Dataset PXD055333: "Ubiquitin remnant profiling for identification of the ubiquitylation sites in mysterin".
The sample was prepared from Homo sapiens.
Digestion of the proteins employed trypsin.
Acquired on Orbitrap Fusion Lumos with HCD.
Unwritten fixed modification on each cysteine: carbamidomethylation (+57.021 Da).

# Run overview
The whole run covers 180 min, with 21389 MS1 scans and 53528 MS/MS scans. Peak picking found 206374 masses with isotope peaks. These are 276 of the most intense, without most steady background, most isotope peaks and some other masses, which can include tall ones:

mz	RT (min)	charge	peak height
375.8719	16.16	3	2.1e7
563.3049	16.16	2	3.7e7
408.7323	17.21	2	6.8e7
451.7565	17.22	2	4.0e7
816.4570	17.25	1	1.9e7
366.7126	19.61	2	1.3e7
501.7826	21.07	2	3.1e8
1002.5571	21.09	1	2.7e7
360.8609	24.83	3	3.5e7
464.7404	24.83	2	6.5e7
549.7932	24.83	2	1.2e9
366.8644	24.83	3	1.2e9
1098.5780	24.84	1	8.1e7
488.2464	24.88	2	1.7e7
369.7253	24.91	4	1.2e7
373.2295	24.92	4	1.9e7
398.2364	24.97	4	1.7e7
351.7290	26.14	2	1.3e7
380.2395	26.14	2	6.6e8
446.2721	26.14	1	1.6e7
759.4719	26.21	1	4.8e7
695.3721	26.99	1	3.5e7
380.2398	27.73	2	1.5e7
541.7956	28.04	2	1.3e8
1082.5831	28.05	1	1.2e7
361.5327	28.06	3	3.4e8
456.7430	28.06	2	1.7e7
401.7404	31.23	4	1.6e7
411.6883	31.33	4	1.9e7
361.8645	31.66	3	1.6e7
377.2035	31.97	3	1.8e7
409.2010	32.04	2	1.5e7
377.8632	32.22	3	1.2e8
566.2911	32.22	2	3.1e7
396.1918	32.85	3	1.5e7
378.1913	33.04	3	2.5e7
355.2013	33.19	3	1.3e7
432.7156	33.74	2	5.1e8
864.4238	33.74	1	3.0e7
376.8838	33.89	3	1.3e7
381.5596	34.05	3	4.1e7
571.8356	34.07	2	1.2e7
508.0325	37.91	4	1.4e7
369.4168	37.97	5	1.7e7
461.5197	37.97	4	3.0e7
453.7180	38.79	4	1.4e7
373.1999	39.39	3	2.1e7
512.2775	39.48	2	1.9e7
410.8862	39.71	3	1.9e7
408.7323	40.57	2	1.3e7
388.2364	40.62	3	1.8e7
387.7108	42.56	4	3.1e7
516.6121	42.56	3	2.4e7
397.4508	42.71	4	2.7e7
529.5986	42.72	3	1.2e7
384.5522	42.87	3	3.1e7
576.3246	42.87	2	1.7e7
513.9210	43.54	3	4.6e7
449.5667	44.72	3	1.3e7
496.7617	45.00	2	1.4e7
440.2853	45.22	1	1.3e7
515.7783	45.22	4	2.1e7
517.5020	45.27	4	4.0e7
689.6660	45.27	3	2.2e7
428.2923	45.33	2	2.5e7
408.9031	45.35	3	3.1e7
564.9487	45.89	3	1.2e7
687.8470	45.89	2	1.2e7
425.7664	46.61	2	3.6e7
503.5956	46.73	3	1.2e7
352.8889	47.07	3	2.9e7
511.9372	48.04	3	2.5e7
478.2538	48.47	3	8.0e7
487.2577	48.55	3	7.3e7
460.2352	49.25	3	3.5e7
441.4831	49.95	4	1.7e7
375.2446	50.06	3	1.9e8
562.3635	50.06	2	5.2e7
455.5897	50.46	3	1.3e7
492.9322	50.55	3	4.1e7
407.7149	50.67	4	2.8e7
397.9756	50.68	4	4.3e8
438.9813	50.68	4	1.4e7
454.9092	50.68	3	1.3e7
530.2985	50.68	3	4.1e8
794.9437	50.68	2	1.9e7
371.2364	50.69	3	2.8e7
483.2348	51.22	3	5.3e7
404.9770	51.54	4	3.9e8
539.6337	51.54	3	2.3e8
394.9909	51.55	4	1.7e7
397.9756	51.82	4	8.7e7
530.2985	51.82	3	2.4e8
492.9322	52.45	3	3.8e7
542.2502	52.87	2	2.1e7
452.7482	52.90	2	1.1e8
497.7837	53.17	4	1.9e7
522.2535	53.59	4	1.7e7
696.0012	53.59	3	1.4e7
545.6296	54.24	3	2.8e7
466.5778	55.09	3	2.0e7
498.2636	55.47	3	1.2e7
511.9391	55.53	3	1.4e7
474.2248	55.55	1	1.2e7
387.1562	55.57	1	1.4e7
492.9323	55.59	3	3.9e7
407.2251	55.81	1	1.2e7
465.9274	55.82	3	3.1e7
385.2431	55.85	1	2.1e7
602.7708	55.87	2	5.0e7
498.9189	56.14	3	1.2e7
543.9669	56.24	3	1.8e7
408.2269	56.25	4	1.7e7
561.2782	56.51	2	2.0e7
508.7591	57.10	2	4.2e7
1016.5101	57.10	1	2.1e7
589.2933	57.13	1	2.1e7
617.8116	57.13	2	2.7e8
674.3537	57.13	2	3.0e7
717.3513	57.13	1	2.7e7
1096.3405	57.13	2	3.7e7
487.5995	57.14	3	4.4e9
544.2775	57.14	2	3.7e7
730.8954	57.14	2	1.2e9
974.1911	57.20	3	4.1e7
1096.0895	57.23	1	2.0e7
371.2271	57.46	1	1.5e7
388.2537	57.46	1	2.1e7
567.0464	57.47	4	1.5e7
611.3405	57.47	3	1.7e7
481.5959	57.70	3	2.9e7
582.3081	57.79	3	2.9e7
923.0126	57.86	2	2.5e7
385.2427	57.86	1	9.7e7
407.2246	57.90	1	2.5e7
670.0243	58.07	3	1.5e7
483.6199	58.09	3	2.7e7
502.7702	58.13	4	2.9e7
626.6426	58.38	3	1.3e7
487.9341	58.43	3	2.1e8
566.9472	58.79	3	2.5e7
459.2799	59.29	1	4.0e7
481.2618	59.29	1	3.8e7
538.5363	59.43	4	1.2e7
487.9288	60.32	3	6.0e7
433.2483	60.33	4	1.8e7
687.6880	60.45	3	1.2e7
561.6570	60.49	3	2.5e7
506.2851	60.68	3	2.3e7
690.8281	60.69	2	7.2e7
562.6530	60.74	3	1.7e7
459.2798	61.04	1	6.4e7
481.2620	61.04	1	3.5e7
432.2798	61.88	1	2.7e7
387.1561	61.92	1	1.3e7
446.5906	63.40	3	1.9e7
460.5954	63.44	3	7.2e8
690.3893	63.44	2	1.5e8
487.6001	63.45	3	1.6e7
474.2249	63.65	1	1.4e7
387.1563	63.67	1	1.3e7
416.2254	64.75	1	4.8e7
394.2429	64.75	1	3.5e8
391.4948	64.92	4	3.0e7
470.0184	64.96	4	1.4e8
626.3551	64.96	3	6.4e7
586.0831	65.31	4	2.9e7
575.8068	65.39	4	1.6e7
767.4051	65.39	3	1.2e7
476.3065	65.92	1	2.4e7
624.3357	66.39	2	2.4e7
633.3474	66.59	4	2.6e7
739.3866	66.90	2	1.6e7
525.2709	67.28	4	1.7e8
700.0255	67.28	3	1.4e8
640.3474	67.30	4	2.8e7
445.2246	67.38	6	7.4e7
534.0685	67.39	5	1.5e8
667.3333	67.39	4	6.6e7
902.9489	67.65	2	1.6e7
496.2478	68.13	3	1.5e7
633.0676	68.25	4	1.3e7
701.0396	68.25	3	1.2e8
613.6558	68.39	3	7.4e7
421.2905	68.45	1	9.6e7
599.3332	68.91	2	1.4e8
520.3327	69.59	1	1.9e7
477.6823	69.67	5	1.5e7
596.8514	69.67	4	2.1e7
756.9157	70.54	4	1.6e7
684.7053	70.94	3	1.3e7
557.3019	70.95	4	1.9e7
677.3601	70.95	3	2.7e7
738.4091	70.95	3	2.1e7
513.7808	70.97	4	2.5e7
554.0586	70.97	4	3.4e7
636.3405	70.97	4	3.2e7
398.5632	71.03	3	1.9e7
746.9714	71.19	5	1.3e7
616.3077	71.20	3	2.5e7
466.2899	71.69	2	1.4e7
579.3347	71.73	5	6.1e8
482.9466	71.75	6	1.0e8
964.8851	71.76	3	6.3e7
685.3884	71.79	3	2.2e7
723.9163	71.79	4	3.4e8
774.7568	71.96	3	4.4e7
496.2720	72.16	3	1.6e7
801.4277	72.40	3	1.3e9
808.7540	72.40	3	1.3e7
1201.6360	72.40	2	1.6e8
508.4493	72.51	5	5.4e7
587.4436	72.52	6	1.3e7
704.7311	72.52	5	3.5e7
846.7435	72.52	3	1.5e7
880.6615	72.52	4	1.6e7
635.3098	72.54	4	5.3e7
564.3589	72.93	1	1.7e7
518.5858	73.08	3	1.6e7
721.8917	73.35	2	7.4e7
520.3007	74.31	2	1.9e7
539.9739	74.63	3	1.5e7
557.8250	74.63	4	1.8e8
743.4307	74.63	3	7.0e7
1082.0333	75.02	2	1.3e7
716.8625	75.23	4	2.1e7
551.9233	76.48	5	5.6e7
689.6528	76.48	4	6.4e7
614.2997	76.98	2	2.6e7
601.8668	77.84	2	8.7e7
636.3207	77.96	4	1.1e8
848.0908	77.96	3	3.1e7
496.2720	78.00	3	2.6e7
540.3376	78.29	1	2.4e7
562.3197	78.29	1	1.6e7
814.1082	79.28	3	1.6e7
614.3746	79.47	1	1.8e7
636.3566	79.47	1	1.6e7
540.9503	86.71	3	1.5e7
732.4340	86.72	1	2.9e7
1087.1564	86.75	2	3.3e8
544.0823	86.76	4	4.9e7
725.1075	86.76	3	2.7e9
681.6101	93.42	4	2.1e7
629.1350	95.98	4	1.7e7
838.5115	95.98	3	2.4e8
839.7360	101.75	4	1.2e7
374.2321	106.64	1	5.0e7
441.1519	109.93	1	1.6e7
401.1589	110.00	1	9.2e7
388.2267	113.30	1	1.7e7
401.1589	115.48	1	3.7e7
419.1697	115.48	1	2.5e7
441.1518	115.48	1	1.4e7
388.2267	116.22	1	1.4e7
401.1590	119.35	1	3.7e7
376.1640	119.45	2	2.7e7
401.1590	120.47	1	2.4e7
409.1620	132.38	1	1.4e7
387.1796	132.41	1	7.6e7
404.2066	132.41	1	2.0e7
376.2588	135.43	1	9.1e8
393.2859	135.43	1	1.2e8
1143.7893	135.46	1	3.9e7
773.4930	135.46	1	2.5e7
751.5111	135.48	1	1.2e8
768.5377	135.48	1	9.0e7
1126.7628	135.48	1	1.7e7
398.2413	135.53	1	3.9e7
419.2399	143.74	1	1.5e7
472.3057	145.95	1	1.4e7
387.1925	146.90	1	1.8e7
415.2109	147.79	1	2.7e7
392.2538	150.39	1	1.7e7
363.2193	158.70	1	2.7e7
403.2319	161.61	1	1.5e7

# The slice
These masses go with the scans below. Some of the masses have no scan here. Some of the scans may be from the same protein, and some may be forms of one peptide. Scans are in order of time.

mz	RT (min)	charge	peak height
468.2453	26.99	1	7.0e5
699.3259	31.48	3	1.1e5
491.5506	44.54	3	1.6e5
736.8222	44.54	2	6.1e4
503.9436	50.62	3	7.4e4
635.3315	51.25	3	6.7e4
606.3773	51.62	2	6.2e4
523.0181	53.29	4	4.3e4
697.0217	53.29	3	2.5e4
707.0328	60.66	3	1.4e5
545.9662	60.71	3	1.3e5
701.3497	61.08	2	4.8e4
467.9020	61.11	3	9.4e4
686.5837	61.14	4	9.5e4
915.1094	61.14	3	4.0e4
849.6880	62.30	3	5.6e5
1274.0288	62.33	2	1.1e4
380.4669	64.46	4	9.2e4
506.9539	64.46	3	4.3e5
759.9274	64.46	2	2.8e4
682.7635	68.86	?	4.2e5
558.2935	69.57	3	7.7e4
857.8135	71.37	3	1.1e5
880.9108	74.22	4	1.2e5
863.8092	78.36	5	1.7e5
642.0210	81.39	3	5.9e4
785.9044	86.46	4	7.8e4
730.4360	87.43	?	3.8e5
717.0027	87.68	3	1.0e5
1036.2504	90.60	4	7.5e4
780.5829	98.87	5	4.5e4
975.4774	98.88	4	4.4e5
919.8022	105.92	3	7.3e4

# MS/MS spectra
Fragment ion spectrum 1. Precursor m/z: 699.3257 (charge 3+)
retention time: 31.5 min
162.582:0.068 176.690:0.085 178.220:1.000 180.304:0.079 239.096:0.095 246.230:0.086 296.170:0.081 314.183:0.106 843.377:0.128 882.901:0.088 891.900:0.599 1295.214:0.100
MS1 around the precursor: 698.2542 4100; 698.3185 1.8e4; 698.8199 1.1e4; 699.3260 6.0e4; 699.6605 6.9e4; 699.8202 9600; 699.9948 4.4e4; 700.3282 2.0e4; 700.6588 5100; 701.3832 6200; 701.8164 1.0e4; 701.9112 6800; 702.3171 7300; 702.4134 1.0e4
Sequence: GKQPPCPK[+114.0429]CGHETQETK (0.55)
Source protein: Zinc finger protein 330 (ZNF330, Q9Y3S2), if the peptide is right
Peak annotations: {"891.900": "y14++", "843.377": "y13++", "314.183": "b3+", "882.901": "y14-H2O++", "296.170": "b3-H2O+"}

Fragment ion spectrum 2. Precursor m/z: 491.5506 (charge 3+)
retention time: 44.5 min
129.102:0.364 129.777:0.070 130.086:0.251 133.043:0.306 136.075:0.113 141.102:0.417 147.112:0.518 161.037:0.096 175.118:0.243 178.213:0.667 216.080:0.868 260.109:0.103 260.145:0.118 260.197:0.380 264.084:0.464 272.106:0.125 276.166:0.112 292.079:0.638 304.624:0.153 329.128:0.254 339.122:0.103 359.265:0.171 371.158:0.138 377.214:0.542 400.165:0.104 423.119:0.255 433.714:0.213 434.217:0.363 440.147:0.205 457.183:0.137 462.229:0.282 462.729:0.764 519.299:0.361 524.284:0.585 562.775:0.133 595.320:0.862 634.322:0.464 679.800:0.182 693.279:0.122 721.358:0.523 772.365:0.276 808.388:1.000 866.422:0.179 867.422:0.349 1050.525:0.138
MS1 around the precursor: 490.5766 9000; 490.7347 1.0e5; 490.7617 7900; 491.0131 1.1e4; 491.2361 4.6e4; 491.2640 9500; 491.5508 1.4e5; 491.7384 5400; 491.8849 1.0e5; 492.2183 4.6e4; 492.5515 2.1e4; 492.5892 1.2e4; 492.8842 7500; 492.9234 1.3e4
Sequence: CMMK[+114.0429]SSDCVIK (0.99)
Source protein: Zinc finger protein 330 (ZNF330, Q9Y3S2)
Peak annotations: {"808.388": "y7+", "292.079": "b2+", "721.358": "y6+", "147.112": "y1+", "634.322": "y5+", "264.084": "a2+", "260.197": "y2+", "129.102": "y1-H2O+", "519.299": "y4+", "133.043": "a1+", "423.119": "b3+", "130.086": "y1-NH3+", "359.265": "y3+", "1050.525": "y8+"}

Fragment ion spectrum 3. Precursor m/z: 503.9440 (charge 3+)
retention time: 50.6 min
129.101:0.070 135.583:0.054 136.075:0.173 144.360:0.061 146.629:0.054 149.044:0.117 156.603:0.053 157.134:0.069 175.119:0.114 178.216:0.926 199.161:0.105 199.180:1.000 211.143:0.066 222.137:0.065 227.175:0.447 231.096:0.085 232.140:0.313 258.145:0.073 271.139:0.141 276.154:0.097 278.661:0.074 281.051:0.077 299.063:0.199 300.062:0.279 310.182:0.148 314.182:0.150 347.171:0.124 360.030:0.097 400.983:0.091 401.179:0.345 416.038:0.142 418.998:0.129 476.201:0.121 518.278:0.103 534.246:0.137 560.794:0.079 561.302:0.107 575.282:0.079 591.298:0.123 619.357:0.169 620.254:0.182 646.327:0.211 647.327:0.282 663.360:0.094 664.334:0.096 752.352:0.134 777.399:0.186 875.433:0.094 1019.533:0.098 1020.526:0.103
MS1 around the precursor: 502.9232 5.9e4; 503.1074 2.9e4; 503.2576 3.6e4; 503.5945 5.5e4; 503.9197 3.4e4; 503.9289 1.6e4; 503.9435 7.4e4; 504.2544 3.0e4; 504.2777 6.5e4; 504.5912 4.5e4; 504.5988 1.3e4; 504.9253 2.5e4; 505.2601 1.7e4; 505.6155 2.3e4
Sequence: IIYTK[+114.0429]SVDVTEK (0.95)
Source protein: ATP-dependent RNA helicase DHX29 (DHX29, Q7Z478)
Peak annotations: {"199.180": "a2+", "227.175": "b2+", "777.399": "y7+", "136.075": "immonium Y", "591.298": "y5+", "1019.533": "y8+", "276.154": "y2+", "560.794": "y9++", "258.145": "y2-H2O+", "129.101": "y1-H2O+"}

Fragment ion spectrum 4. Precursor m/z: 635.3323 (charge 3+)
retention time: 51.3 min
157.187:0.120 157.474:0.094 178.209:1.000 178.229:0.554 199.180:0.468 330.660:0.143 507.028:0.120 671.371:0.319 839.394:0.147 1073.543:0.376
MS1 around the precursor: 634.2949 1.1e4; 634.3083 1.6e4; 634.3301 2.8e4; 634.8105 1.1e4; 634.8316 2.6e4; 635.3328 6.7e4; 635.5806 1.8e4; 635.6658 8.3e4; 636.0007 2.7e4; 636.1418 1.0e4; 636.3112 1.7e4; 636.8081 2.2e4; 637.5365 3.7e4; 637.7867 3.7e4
Sequence: LISETTSVCK[+114.0429]PEQVAK (0.60)
Source protein: 3-ketodihydrosphingosine reductase (KDSR, Q06136), if the peptide is right
Peak annotations: {"199.180": "a2+", "1073.543": "y8+", "671.371": "y6+", "839.394": "y14++"}

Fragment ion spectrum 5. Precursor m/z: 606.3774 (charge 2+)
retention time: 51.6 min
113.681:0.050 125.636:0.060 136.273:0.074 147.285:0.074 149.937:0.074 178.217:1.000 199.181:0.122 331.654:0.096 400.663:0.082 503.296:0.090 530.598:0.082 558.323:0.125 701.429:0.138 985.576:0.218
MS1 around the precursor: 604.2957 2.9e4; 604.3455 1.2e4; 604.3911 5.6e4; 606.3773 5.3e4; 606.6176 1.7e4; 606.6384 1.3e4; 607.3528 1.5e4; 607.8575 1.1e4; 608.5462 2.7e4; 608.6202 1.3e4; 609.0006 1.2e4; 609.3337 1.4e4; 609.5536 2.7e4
Sequence: LLGNLVVK[+114.0429]NK (0.80); LLGNLVVKNK[+114.0429] (0.10)
Source protein: Telomere length regulation protein TEL2 homolog (TELO2, Q9Y4R8)
Peak annotations (first sequence): {"985.576": "y8+", "701.429": "y5+", "199.181": "a2+", "503.296": "y3+"}

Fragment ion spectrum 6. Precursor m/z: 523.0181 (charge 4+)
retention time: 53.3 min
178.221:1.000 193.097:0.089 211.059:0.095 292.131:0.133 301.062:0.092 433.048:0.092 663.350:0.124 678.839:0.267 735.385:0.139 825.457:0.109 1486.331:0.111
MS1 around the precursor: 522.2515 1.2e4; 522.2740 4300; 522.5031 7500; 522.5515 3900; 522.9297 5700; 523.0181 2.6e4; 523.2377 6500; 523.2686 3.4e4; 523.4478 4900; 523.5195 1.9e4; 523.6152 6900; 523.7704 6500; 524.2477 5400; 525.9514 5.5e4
Sequence: YQVQTICEK[+114.0429]GLHVGQSK (0.90)
Source protein: Protein TASOR (TASOR, Q9UK61)
Peak annotations: {"678.839": "y11++", "735.385": "y12++", "292.131": "b2+", "825.457": "y8+"}

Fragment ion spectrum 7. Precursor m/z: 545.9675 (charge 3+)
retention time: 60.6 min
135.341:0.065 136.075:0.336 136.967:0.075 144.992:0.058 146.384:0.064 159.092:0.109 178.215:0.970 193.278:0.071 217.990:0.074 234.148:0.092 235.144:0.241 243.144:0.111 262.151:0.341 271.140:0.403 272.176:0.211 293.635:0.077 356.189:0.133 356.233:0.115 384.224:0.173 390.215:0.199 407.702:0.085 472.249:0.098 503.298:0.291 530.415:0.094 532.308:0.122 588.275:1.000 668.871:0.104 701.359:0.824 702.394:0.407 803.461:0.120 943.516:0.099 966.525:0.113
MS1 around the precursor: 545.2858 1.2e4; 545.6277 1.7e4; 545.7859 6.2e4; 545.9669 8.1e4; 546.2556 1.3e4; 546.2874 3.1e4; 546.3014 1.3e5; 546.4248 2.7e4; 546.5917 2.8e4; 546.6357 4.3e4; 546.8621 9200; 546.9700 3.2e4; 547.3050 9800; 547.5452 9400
Sequence: WIK[+114.0429]QYTGINAISK (0.90)
Source protein: Actin-related protein 3 (ACTR3, P61158)
Peak annotations: {"136.075": "immonium Y", "272.176": "a2+", "532.308": "y5+", "803.461": "y8+", "966.525": "y9+", "159.092": "immonium W", "668.871": "y11++", "234.148": "y2+"}

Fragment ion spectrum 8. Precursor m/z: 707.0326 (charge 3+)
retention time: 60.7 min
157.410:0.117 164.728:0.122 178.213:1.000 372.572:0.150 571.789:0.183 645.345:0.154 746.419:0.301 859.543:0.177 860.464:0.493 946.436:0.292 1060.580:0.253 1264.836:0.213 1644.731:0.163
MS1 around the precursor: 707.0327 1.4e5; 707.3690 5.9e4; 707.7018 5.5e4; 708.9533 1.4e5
Sequence: LK[+114.0429]AM[+15.9949]DQEITVNPQFVQK (0.90)
Source protein: COP9 signalosome complex subunit 3 (COPS3, Q9UNS2)
Peak annotations: {"860.464": "y7+", "746.419": "y6+", "946.436": "b7+", "1060.580": "y9+", "571.789": "b9-H2O++"}

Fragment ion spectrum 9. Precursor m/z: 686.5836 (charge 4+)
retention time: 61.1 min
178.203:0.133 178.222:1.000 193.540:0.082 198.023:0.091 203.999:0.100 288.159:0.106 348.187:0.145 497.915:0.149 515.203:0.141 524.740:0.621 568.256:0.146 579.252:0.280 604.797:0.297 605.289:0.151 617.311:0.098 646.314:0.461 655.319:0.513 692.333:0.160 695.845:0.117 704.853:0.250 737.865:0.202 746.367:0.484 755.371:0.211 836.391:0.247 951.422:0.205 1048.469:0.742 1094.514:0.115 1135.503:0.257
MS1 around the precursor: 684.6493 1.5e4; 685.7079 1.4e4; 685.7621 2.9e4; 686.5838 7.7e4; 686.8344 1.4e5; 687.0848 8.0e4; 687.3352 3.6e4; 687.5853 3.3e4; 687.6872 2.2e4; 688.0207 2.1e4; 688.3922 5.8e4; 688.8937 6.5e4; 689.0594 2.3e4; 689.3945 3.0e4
Sequence: TNHIGHTGYLNTVTVSPDGSLCASGGK (0.90)
Source protein: Small ribosomal subunit protein RACK1 (RACK1, P63244)
Peak annotations: {"1048.469": "y11+", "524.740": "y11++", "655.319": "b12++", "746.367": "b14-H2O++", "646.314": "b12-H2O++", "604.797": "b11++", "579.252": "y6+", "1135.503": "y12+", "704.853": "b13++", "836.391": "y9+", "755.371": "b14++", "951.422": "y10+", "692.333": "y7+", "568.256": "y12++", "348.187": "y4+", "695.845": "b13-H2O++"}

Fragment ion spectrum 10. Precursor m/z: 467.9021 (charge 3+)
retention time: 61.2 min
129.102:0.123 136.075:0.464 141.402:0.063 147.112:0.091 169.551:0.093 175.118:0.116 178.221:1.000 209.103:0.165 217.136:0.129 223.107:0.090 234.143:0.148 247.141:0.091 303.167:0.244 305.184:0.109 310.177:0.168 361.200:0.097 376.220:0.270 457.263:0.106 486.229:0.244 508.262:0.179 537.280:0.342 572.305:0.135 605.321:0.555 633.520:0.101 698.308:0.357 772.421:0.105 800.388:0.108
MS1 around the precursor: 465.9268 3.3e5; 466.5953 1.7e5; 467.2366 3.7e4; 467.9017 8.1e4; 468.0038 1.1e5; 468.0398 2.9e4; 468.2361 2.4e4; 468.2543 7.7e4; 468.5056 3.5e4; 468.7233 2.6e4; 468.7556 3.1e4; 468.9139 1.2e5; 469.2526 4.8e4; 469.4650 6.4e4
Sequence: K[+114.0429]QDPDVPFWR (0.99)
Source protein: Enhancer of mRNA-decapping protein 4 (EDC4, Q6P2E9)
Peak annotations: {"605.321": "y4+", "698.308": "b5+", "303.167": "y4++", "486.229": "b3+", "508.262": "y3+", "175.118": "y1+", "361.200": "y2+"}

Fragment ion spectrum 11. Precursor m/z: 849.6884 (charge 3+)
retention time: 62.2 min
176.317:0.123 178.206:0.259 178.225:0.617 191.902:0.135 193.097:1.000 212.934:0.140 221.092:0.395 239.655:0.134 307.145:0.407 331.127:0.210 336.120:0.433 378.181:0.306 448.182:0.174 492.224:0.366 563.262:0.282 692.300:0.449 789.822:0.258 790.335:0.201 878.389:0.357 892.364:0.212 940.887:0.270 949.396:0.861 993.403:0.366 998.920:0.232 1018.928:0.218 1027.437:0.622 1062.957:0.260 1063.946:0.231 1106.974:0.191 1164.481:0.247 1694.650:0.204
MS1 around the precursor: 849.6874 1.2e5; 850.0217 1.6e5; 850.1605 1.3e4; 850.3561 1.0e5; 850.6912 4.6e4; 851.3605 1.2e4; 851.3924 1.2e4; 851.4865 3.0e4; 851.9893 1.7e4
Sequence: GYDSAGVGFDGGNDK[+114.0429]DWEANACK (0.99)
Source protein: Glutamine--fructose-6-phosphate aminotransferase [isomerizing] 1 (GFPT1, Q06210)
Peak annotations: {"193.097": "a2+", "949.396": "y16++", "1027.437": "y18++", "692.300": "y6+", "336.120": "b3+", "307.145": "y2+", "221.092": "b2+", "492.224": "y4+", "993.403": "y8+", "878.389": "y7+", "378.181": "y3+", "563.262": "y5+", "940.887": "y16-NH3++", "1062.957": "y19++", "789.822": "y13++", "998.920": "y17++", "1018.928": "y18-NH3++", "331.127": "int(DSAG)"}

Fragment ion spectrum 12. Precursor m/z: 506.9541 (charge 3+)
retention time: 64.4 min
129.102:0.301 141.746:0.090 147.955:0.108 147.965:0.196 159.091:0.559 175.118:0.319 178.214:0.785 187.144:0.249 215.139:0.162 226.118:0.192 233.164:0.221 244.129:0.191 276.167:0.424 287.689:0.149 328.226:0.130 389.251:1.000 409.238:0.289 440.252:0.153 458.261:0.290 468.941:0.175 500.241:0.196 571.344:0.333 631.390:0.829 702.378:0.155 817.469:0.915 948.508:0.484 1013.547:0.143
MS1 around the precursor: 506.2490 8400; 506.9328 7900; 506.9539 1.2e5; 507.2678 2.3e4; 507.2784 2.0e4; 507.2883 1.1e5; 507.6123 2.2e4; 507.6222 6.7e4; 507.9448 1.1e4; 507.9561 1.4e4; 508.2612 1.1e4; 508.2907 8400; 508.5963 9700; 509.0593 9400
Sequence: DKTIIMWK[+114.0429]LTR (0.99)
Source protein: Small ribosomal subunit protein RACK1 (RACK1, P63244)
Peak annotations: {"389.251": "y3+", "817.469": "y5+", "631.390": "y4+", "159.091": "immonium W", "948.508": "y6+", "276.167": "y2+", "571.344": "b5+", "175.118": "y1+", "458.261": "b4+", "409.238": "y5++", "187.144": "int(TI-CO)", "226.118": "b2-H2O+", "244.129": "b2+", "215.139": "int(TI)", "440.252": "b4-H2O+", "328.226": "int(TII)"}

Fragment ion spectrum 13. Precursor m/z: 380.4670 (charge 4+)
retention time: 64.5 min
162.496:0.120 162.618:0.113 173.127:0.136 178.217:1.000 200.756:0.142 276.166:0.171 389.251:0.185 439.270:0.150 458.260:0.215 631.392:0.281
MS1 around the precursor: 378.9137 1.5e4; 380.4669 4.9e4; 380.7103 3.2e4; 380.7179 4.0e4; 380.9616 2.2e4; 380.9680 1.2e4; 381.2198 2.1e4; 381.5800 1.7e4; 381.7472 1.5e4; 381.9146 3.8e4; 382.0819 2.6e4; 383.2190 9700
Same neutral mass as scan 12, at another charge and at about the same time. Recurring here: that scan's b4+, y2+, y3+ and y4+.
Sequence: DKTIIMWK[+114.0429]LTR (0.90)
Source protein: Small ribosomal subunit protein RACK1 (RACK1, P63244)
Peak annotations: {"631.392": "y4+", "458.260": "b4+", "389.251": "y3+", "276.166": "y2+"}

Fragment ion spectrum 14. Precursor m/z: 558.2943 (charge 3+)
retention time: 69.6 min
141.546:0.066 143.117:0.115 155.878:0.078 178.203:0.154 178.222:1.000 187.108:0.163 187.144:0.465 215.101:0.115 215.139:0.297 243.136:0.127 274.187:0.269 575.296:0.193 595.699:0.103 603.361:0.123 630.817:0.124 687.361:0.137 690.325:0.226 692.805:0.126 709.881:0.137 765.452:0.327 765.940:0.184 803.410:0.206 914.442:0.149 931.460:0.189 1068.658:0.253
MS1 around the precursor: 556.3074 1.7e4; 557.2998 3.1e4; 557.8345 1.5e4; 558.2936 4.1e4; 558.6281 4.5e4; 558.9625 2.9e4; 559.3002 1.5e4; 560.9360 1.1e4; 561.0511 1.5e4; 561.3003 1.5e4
Sequence: LEGLSK[+114.0429]QLDWDVR (0.99)
Source protein: Ceramide synthase 6 (CERS6, Q6ZMG9)
Peak annotations: {"215.139": "a2+", "274.187": "y2+", "690.325": "y5+", "803.410": "y6+", "575.296": "y4+", "931.460": "y7+", "914.442": "y7-NH3+", "687.361": "y10++", "243.136": "b2+", "630.817": "y9++"}

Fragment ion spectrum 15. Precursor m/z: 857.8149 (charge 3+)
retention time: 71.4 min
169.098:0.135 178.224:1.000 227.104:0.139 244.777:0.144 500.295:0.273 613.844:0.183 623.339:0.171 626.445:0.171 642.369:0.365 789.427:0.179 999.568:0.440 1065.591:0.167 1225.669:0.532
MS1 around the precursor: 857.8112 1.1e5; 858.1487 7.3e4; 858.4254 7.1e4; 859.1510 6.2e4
Sequence: APIPQKQEILVEPEPLFGAPK[+114.0429]R (0.60)
Source protein: UBX domain-containing protein 7 (UBXN7, O94888), if the peptide is right
Peak annotations: {"1225.669": "y10+", "999.568": "y8+", "642.369": "y5+", "500.295": "y8++", "789.427": "y6+", "227.104": "int(EP)", "169.098": "b2+"}

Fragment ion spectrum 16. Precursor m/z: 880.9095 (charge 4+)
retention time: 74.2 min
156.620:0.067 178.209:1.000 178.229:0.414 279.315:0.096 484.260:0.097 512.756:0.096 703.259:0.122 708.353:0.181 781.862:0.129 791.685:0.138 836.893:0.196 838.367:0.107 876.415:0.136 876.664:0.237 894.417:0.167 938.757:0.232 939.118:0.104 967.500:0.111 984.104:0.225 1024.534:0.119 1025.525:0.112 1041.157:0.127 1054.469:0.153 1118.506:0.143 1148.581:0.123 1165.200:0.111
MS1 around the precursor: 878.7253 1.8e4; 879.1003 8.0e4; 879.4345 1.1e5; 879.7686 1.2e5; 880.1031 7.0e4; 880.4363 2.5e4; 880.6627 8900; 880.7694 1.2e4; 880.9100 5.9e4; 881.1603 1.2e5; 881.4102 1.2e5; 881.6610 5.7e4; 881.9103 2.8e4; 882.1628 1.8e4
Sequence: unknown

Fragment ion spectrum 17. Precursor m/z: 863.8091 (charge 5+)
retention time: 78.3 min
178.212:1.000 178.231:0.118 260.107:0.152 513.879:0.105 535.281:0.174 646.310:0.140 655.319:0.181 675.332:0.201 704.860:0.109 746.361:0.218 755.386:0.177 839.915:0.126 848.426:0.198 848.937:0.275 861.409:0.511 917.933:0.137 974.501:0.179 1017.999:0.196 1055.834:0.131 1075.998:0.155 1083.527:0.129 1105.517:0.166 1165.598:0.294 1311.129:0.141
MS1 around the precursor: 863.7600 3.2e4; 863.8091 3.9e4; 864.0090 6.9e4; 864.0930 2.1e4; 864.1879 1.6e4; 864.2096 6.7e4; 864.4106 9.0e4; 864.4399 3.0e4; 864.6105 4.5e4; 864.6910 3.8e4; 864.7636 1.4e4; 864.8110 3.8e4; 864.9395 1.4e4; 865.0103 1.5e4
Relative to scan 9, the neutral mass is about 1571.70 Da heavier. Shared peaks include scan 9's b12++, b13++ and b14++.
Sequence: TNHIGHTGYLNTVTVSPDGSLCASGGK[+114.0429]DGQAMLWDLNEGK (0.60)
Source protein: Small ribosomal subunit protein RACK1 (RACK1, P63244), if the peptide is right
Peak annotations: {"861.409": "y7+", "746.361": "b14-H2O++", "675.332": "y6+", "848.426": "b16++", "1017.999": "b20-NH3++", "655.319": "b12++", "974.501": "y8+", "755.386": "b14++", "1105.517": "y9+", "1075.998": "y19++", "646.310": "b12-H2O++", "839.915": "b16-NH3++", "704.860": "b13++"}

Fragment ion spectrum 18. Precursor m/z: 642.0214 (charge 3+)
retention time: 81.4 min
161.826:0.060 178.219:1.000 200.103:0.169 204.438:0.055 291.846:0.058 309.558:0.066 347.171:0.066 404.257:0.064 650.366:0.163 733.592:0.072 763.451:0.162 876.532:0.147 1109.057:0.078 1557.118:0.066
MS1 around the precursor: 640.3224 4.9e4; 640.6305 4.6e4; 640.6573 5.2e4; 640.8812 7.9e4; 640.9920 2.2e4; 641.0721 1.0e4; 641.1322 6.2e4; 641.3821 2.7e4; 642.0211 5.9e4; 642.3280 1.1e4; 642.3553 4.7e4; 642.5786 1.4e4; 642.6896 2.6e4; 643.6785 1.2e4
Sequence: AQFVMTQK[+114.0429]LLFLQSR (0.90)
Source protein: Telomere length regulation protein TEL2 homolog (TELO2, Q9Y4R8)
Peak annotations: {"200.103": "b2+", "650.366": "y5+", "763.451": "y6+", "876.532": "y7+", "347.171": "b3+"}

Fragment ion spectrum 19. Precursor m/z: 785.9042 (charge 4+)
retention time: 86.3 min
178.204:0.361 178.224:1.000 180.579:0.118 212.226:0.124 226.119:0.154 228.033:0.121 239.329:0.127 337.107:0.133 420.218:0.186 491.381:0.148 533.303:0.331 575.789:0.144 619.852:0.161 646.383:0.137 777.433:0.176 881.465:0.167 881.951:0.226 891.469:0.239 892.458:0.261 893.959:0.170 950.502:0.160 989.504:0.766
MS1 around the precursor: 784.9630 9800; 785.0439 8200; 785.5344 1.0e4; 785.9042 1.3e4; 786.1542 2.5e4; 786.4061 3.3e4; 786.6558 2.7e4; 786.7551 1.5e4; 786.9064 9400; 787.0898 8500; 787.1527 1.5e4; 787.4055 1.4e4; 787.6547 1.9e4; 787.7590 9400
Sequence: GTLK[+114.0429]GHNGWVTQIATTPQFPDMILSASR (0.60)
Source protein: Small ribosomal subunit protein RACK1 (RACK1, P63244), if the peptide is right
Peak annotations: {"989.504": "y9+", "533.303": "y5+", "892.458": "y8+", "881.951": "b16-NH3++", "420.218": "y4+", "777.433": "y7+", "881.465": "b16-H2O++", "226.119": "int(PQ)", "646.383": "y6+"}

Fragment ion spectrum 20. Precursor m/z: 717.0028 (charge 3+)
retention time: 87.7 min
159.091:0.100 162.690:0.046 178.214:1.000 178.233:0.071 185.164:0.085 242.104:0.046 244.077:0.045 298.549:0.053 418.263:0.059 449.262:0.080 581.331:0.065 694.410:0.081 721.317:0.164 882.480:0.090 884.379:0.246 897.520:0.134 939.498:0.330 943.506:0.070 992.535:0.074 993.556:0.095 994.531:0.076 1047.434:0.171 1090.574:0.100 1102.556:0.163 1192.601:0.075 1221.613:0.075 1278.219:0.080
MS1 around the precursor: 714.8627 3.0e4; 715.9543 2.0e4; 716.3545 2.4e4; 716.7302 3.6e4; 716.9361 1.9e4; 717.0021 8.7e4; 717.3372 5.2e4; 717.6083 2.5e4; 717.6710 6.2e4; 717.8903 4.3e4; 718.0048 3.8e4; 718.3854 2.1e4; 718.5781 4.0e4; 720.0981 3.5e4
Sequence: HFLCYYYYGGMIYTGLK (0.99)
Source protein: COP9 signalosome complex subunit 3 (COPS3, Q9UNS2)
Peak annotations: {"939.498": "y9+", "884.379": "b6+", "1047.434": "b7+", "721.317": "b5+", "1102.556": "y10+", "882.480": "y8+", "694.410": "y6+", "581.331": "y5+", "418.263": "y4+"}

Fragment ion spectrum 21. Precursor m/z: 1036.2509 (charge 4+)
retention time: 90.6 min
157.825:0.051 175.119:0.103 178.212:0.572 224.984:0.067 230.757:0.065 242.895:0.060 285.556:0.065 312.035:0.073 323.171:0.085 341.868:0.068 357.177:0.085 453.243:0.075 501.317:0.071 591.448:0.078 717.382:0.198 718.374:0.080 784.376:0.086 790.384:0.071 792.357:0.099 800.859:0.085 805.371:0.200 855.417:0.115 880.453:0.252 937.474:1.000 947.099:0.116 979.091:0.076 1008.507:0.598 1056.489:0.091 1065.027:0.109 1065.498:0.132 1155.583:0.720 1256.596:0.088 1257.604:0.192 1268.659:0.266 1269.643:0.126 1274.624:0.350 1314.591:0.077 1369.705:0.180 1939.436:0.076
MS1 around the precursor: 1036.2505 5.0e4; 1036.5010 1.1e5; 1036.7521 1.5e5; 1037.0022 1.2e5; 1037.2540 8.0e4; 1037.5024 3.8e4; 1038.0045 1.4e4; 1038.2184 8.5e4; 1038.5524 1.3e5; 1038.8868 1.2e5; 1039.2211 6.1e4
Sequence: QEVISTSSK[+114.0429]AEPPQCTSLAWSADGQTLFAGYTDNLVR (0.90)
Source protein: Small ribosomal subunit protein RACK1 (RACK1, P63244)
Peak annotations: {"937.474": "y8+", "1155.583": "y10+", "1008.507": "y9+", "1274.624": "b11+", "1268.659": "y11+", "880.453": "y7+", "717.382": "y6+", "1257.604": "b11-NH3+", "1369.705": "y12+", "1065.027": "b19++", "175.119": "y1+", "1056.489": "b19-NH3++", "1256.596": "b11-H2O+", "323.171": "int(PPQ)", "357.177": "b3+", "1314.591": "b24-NH3++", "453.243": "b4-NH3+", "790.384": "b14-NH3++", "501.317": "y4+"}

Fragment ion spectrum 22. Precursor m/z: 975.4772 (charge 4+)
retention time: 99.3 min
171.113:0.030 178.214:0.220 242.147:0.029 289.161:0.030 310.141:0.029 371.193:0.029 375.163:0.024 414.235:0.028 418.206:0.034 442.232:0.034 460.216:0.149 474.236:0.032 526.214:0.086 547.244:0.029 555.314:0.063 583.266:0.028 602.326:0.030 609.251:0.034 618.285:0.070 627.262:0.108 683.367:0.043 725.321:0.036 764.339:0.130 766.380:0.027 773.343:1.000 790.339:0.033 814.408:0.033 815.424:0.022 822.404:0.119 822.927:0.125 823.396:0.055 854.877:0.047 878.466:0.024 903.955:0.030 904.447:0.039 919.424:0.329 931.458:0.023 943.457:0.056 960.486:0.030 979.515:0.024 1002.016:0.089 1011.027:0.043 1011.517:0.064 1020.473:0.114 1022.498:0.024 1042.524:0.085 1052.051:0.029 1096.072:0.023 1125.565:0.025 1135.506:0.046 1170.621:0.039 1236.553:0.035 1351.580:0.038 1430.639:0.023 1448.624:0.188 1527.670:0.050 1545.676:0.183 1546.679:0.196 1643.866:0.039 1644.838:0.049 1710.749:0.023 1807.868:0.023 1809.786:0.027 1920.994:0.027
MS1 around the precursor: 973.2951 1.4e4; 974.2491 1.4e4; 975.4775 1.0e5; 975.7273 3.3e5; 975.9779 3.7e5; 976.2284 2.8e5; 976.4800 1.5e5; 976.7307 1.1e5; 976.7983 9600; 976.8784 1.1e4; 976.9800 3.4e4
Sequence: GLAEALQMEVKPYNVYITVAYPPDTDTPGFAEENR (0.99)
Source protein: 3-ketodihydrosphingosine reductase (KDSR, Q06136)
Peak annotations: {"773.343": "y14++", "919.424": "y8+", "1546.679": "y14+ isotope", "1448.624": "y13+", "1545.676": "y14+", "460.216": "y8++", "764.339": "y14-H2O++", "1020.473": "y9+", "627.262": "int(PPDTDT)", "1002.016": "b18-H2O++", "526.214": "int(PPDTD)", "1042.524": "b10+", "618.285": "y5+", "555.314": "b6+", "943.457": "b9+", "1527.670": "y14-H2O+", "854.877": "y15++", "1135.506": "y10+", "683.367": "b7+", "1011.027": "b18++", "1643.866": "b15+", "1170.621": "b11+", "1351.580": "y12+", "1236.553": "y11+", "418.206": "y3+", "442.232": "b5+", "814.408": "b8+", "474.236": "int(PYNV)", "171.113": "b2+", "903.955": "b16++", "960.486": "b17++", "289.161": "y2+", "1052.051": "b19-NH3++", "371.193": "b4+", "242.147": "b3+", "547.244": "y4+", "310.141": "int(PPD)", "414.235": "a5+", "1096.072": "b20++", "1430.639": "y13-H2O+"}

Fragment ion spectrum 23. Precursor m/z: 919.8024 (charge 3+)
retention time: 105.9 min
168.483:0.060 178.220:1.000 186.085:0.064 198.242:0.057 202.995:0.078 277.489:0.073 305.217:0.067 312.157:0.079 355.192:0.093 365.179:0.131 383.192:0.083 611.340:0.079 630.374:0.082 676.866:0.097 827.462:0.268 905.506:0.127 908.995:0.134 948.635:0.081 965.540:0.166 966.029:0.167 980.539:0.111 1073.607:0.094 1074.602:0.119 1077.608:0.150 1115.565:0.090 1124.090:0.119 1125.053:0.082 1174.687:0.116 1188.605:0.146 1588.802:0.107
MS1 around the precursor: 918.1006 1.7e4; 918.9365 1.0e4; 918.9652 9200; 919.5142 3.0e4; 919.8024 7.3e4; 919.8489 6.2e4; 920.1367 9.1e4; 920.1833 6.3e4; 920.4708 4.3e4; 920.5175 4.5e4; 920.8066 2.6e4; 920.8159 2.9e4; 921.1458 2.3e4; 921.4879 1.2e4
Sequence: [-17.0265]-QLSAQGQMTQLCELINK[+114.0429]SGELLAK (0.65); [-17.0265]-QLSAQGQMTQLCELINKSGELLAK[+114.0429] (0.20)
Source protein: COP9 signalosome complex subunit 3 (COPS3, Q9UNS2)
Peak annotations (first sequence): {"966.029": "y16++", "365.179": "b4-H2O+", "1124.090": "y19++", "1074.602": "y9+ isotope", "1073.607": "y9+", "1115.565": "y19-NH3++", "383.192": "b4+", "630.374": "y6+", "312.157": "b3+"}

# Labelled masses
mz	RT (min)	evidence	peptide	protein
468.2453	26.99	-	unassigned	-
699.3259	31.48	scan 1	GKQPPCPK[+114.0429]CGHETQETK (uncertain)	ZNF330, if the peptide is right
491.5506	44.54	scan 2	CMMK[+114.0429]SSDCVIK	ZNF330
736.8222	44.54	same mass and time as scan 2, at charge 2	CMMK[+114.0429]SSDCVIK	ZNF330
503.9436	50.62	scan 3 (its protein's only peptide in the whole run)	IIYTK[+114.0429]SVDVTEK	DHX29 (rests on one peptide)
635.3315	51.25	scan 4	LISETTSVCK[+114.0429]PEQVAK (uncertain)	KDSR, if the peptide is right
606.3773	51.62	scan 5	LLGNLVVK[+114.0429]NK (site uncertain)	TELO2
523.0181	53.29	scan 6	YQVQTICEK[+114.0429]GLHVGQSK	TASOR
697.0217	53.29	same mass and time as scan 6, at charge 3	YQVQTICEK[+114.0429]GLHVGQSK	TASOR
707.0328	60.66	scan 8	LK[+114.0429]AM[+15.9949]DQEITVNPQFVQK	COPS3
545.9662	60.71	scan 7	WIK[+114.0429]QYTGINAISK	ACTR3
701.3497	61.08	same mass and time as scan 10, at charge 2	K[+114.0429]QDPDVPFWR	EDC4
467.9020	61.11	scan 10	K[+114.0429]QDPDVPFWR	EDC4
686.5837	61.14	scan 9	TNHIGHTGYLNTVTVSPDGSLCASGGK	RACK1
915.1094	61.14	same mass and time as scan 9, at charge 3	TNHIGHTGYLNTVTVSPDGSLCASGGK	RACK1
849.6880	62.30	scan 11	GYDSAGVGFDGGNDK[+114.0429]DWEANACK	GFPT1
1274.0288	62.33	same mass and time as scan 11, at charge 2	GYDSAGVGFDGGNDK[+114.0429]DWEANACK	GFPT1
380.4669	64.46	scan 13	DKTIIMWK[+114.0429]LTR	RACK1
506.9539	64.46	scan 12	DKTIIMWK[+114.0429]LTR	RACK1
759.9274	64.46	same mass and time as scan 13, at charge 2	DKTIIMWK[+114.0429]LTR	RACK1
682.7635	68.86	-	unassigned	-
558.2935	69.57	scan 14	LEGLSK[+114.0429]QLDWDVR	CERS6
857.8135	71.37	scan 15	APIPQKQEILVEPEPLFGAPK[+114.0429]R (uncertain)	UBXN7, if the peptide is right
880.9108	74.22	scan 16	unassigned	-
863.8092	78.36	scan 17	TNHIGHTGYLNTVTVSPDGSLCASGGK[+114.0429]DGQAMLWDLNEGK (uncertain)	RACK1, if the peptide is right
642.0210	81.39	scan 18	AQFVMTQK[+114.0429]LLFLQSR	TELO2
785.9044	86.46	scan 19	GTLK[+114.0429]GHNGWVTQIATTPQFPDMILSASR (uncertain)	RACK1, if the peptide is right
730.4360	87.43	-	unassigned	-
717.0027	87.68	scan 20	HFLCYYYYGGMIYTGLK	COPS3
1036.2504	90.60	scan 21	QEVISTSSK[+114.0429]AEPPQCTSLAWSADGQTLFAGYTDNLVR	RACK1
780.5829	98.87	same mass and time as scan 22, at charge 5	GLAEALQMEVKPYNVYITVAYPPDTDTPGFAEENR	KDSR
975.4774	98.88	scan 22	GLAEALQMEVKPYNVYITVAYPPDTDTPGFAEENR	KDSR
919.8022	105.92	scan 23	[-17.0265]-QLSAQGQMTQLCELINK[+114.0429]SGELLAK (site uncertain)	COPS3

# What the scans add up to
- Scans 5 and 18: 2 peptides of Telomere length regulation protein TEL2 homolog (TELO2, Q9Y4R8). These scans cover residues 284-293 and 295-309 of its 837 residues.
- Scans 8, 20 and 23: 3 peptides of COP9 signalosome complex subunit 3 (COPS3, Q9UNS2). These scans cover residues 14-37, 180-196 and 390-406 of its 423 residues.
- Scans 9, 12, 13 and 21: 3 peptides of Small ribosomal subunit protein RACK1 (RACK1, P63244). These scans cover residues 37-47, 186-212 and 272-308 of its 317 residues. Scans 17 and 19 may belong here too.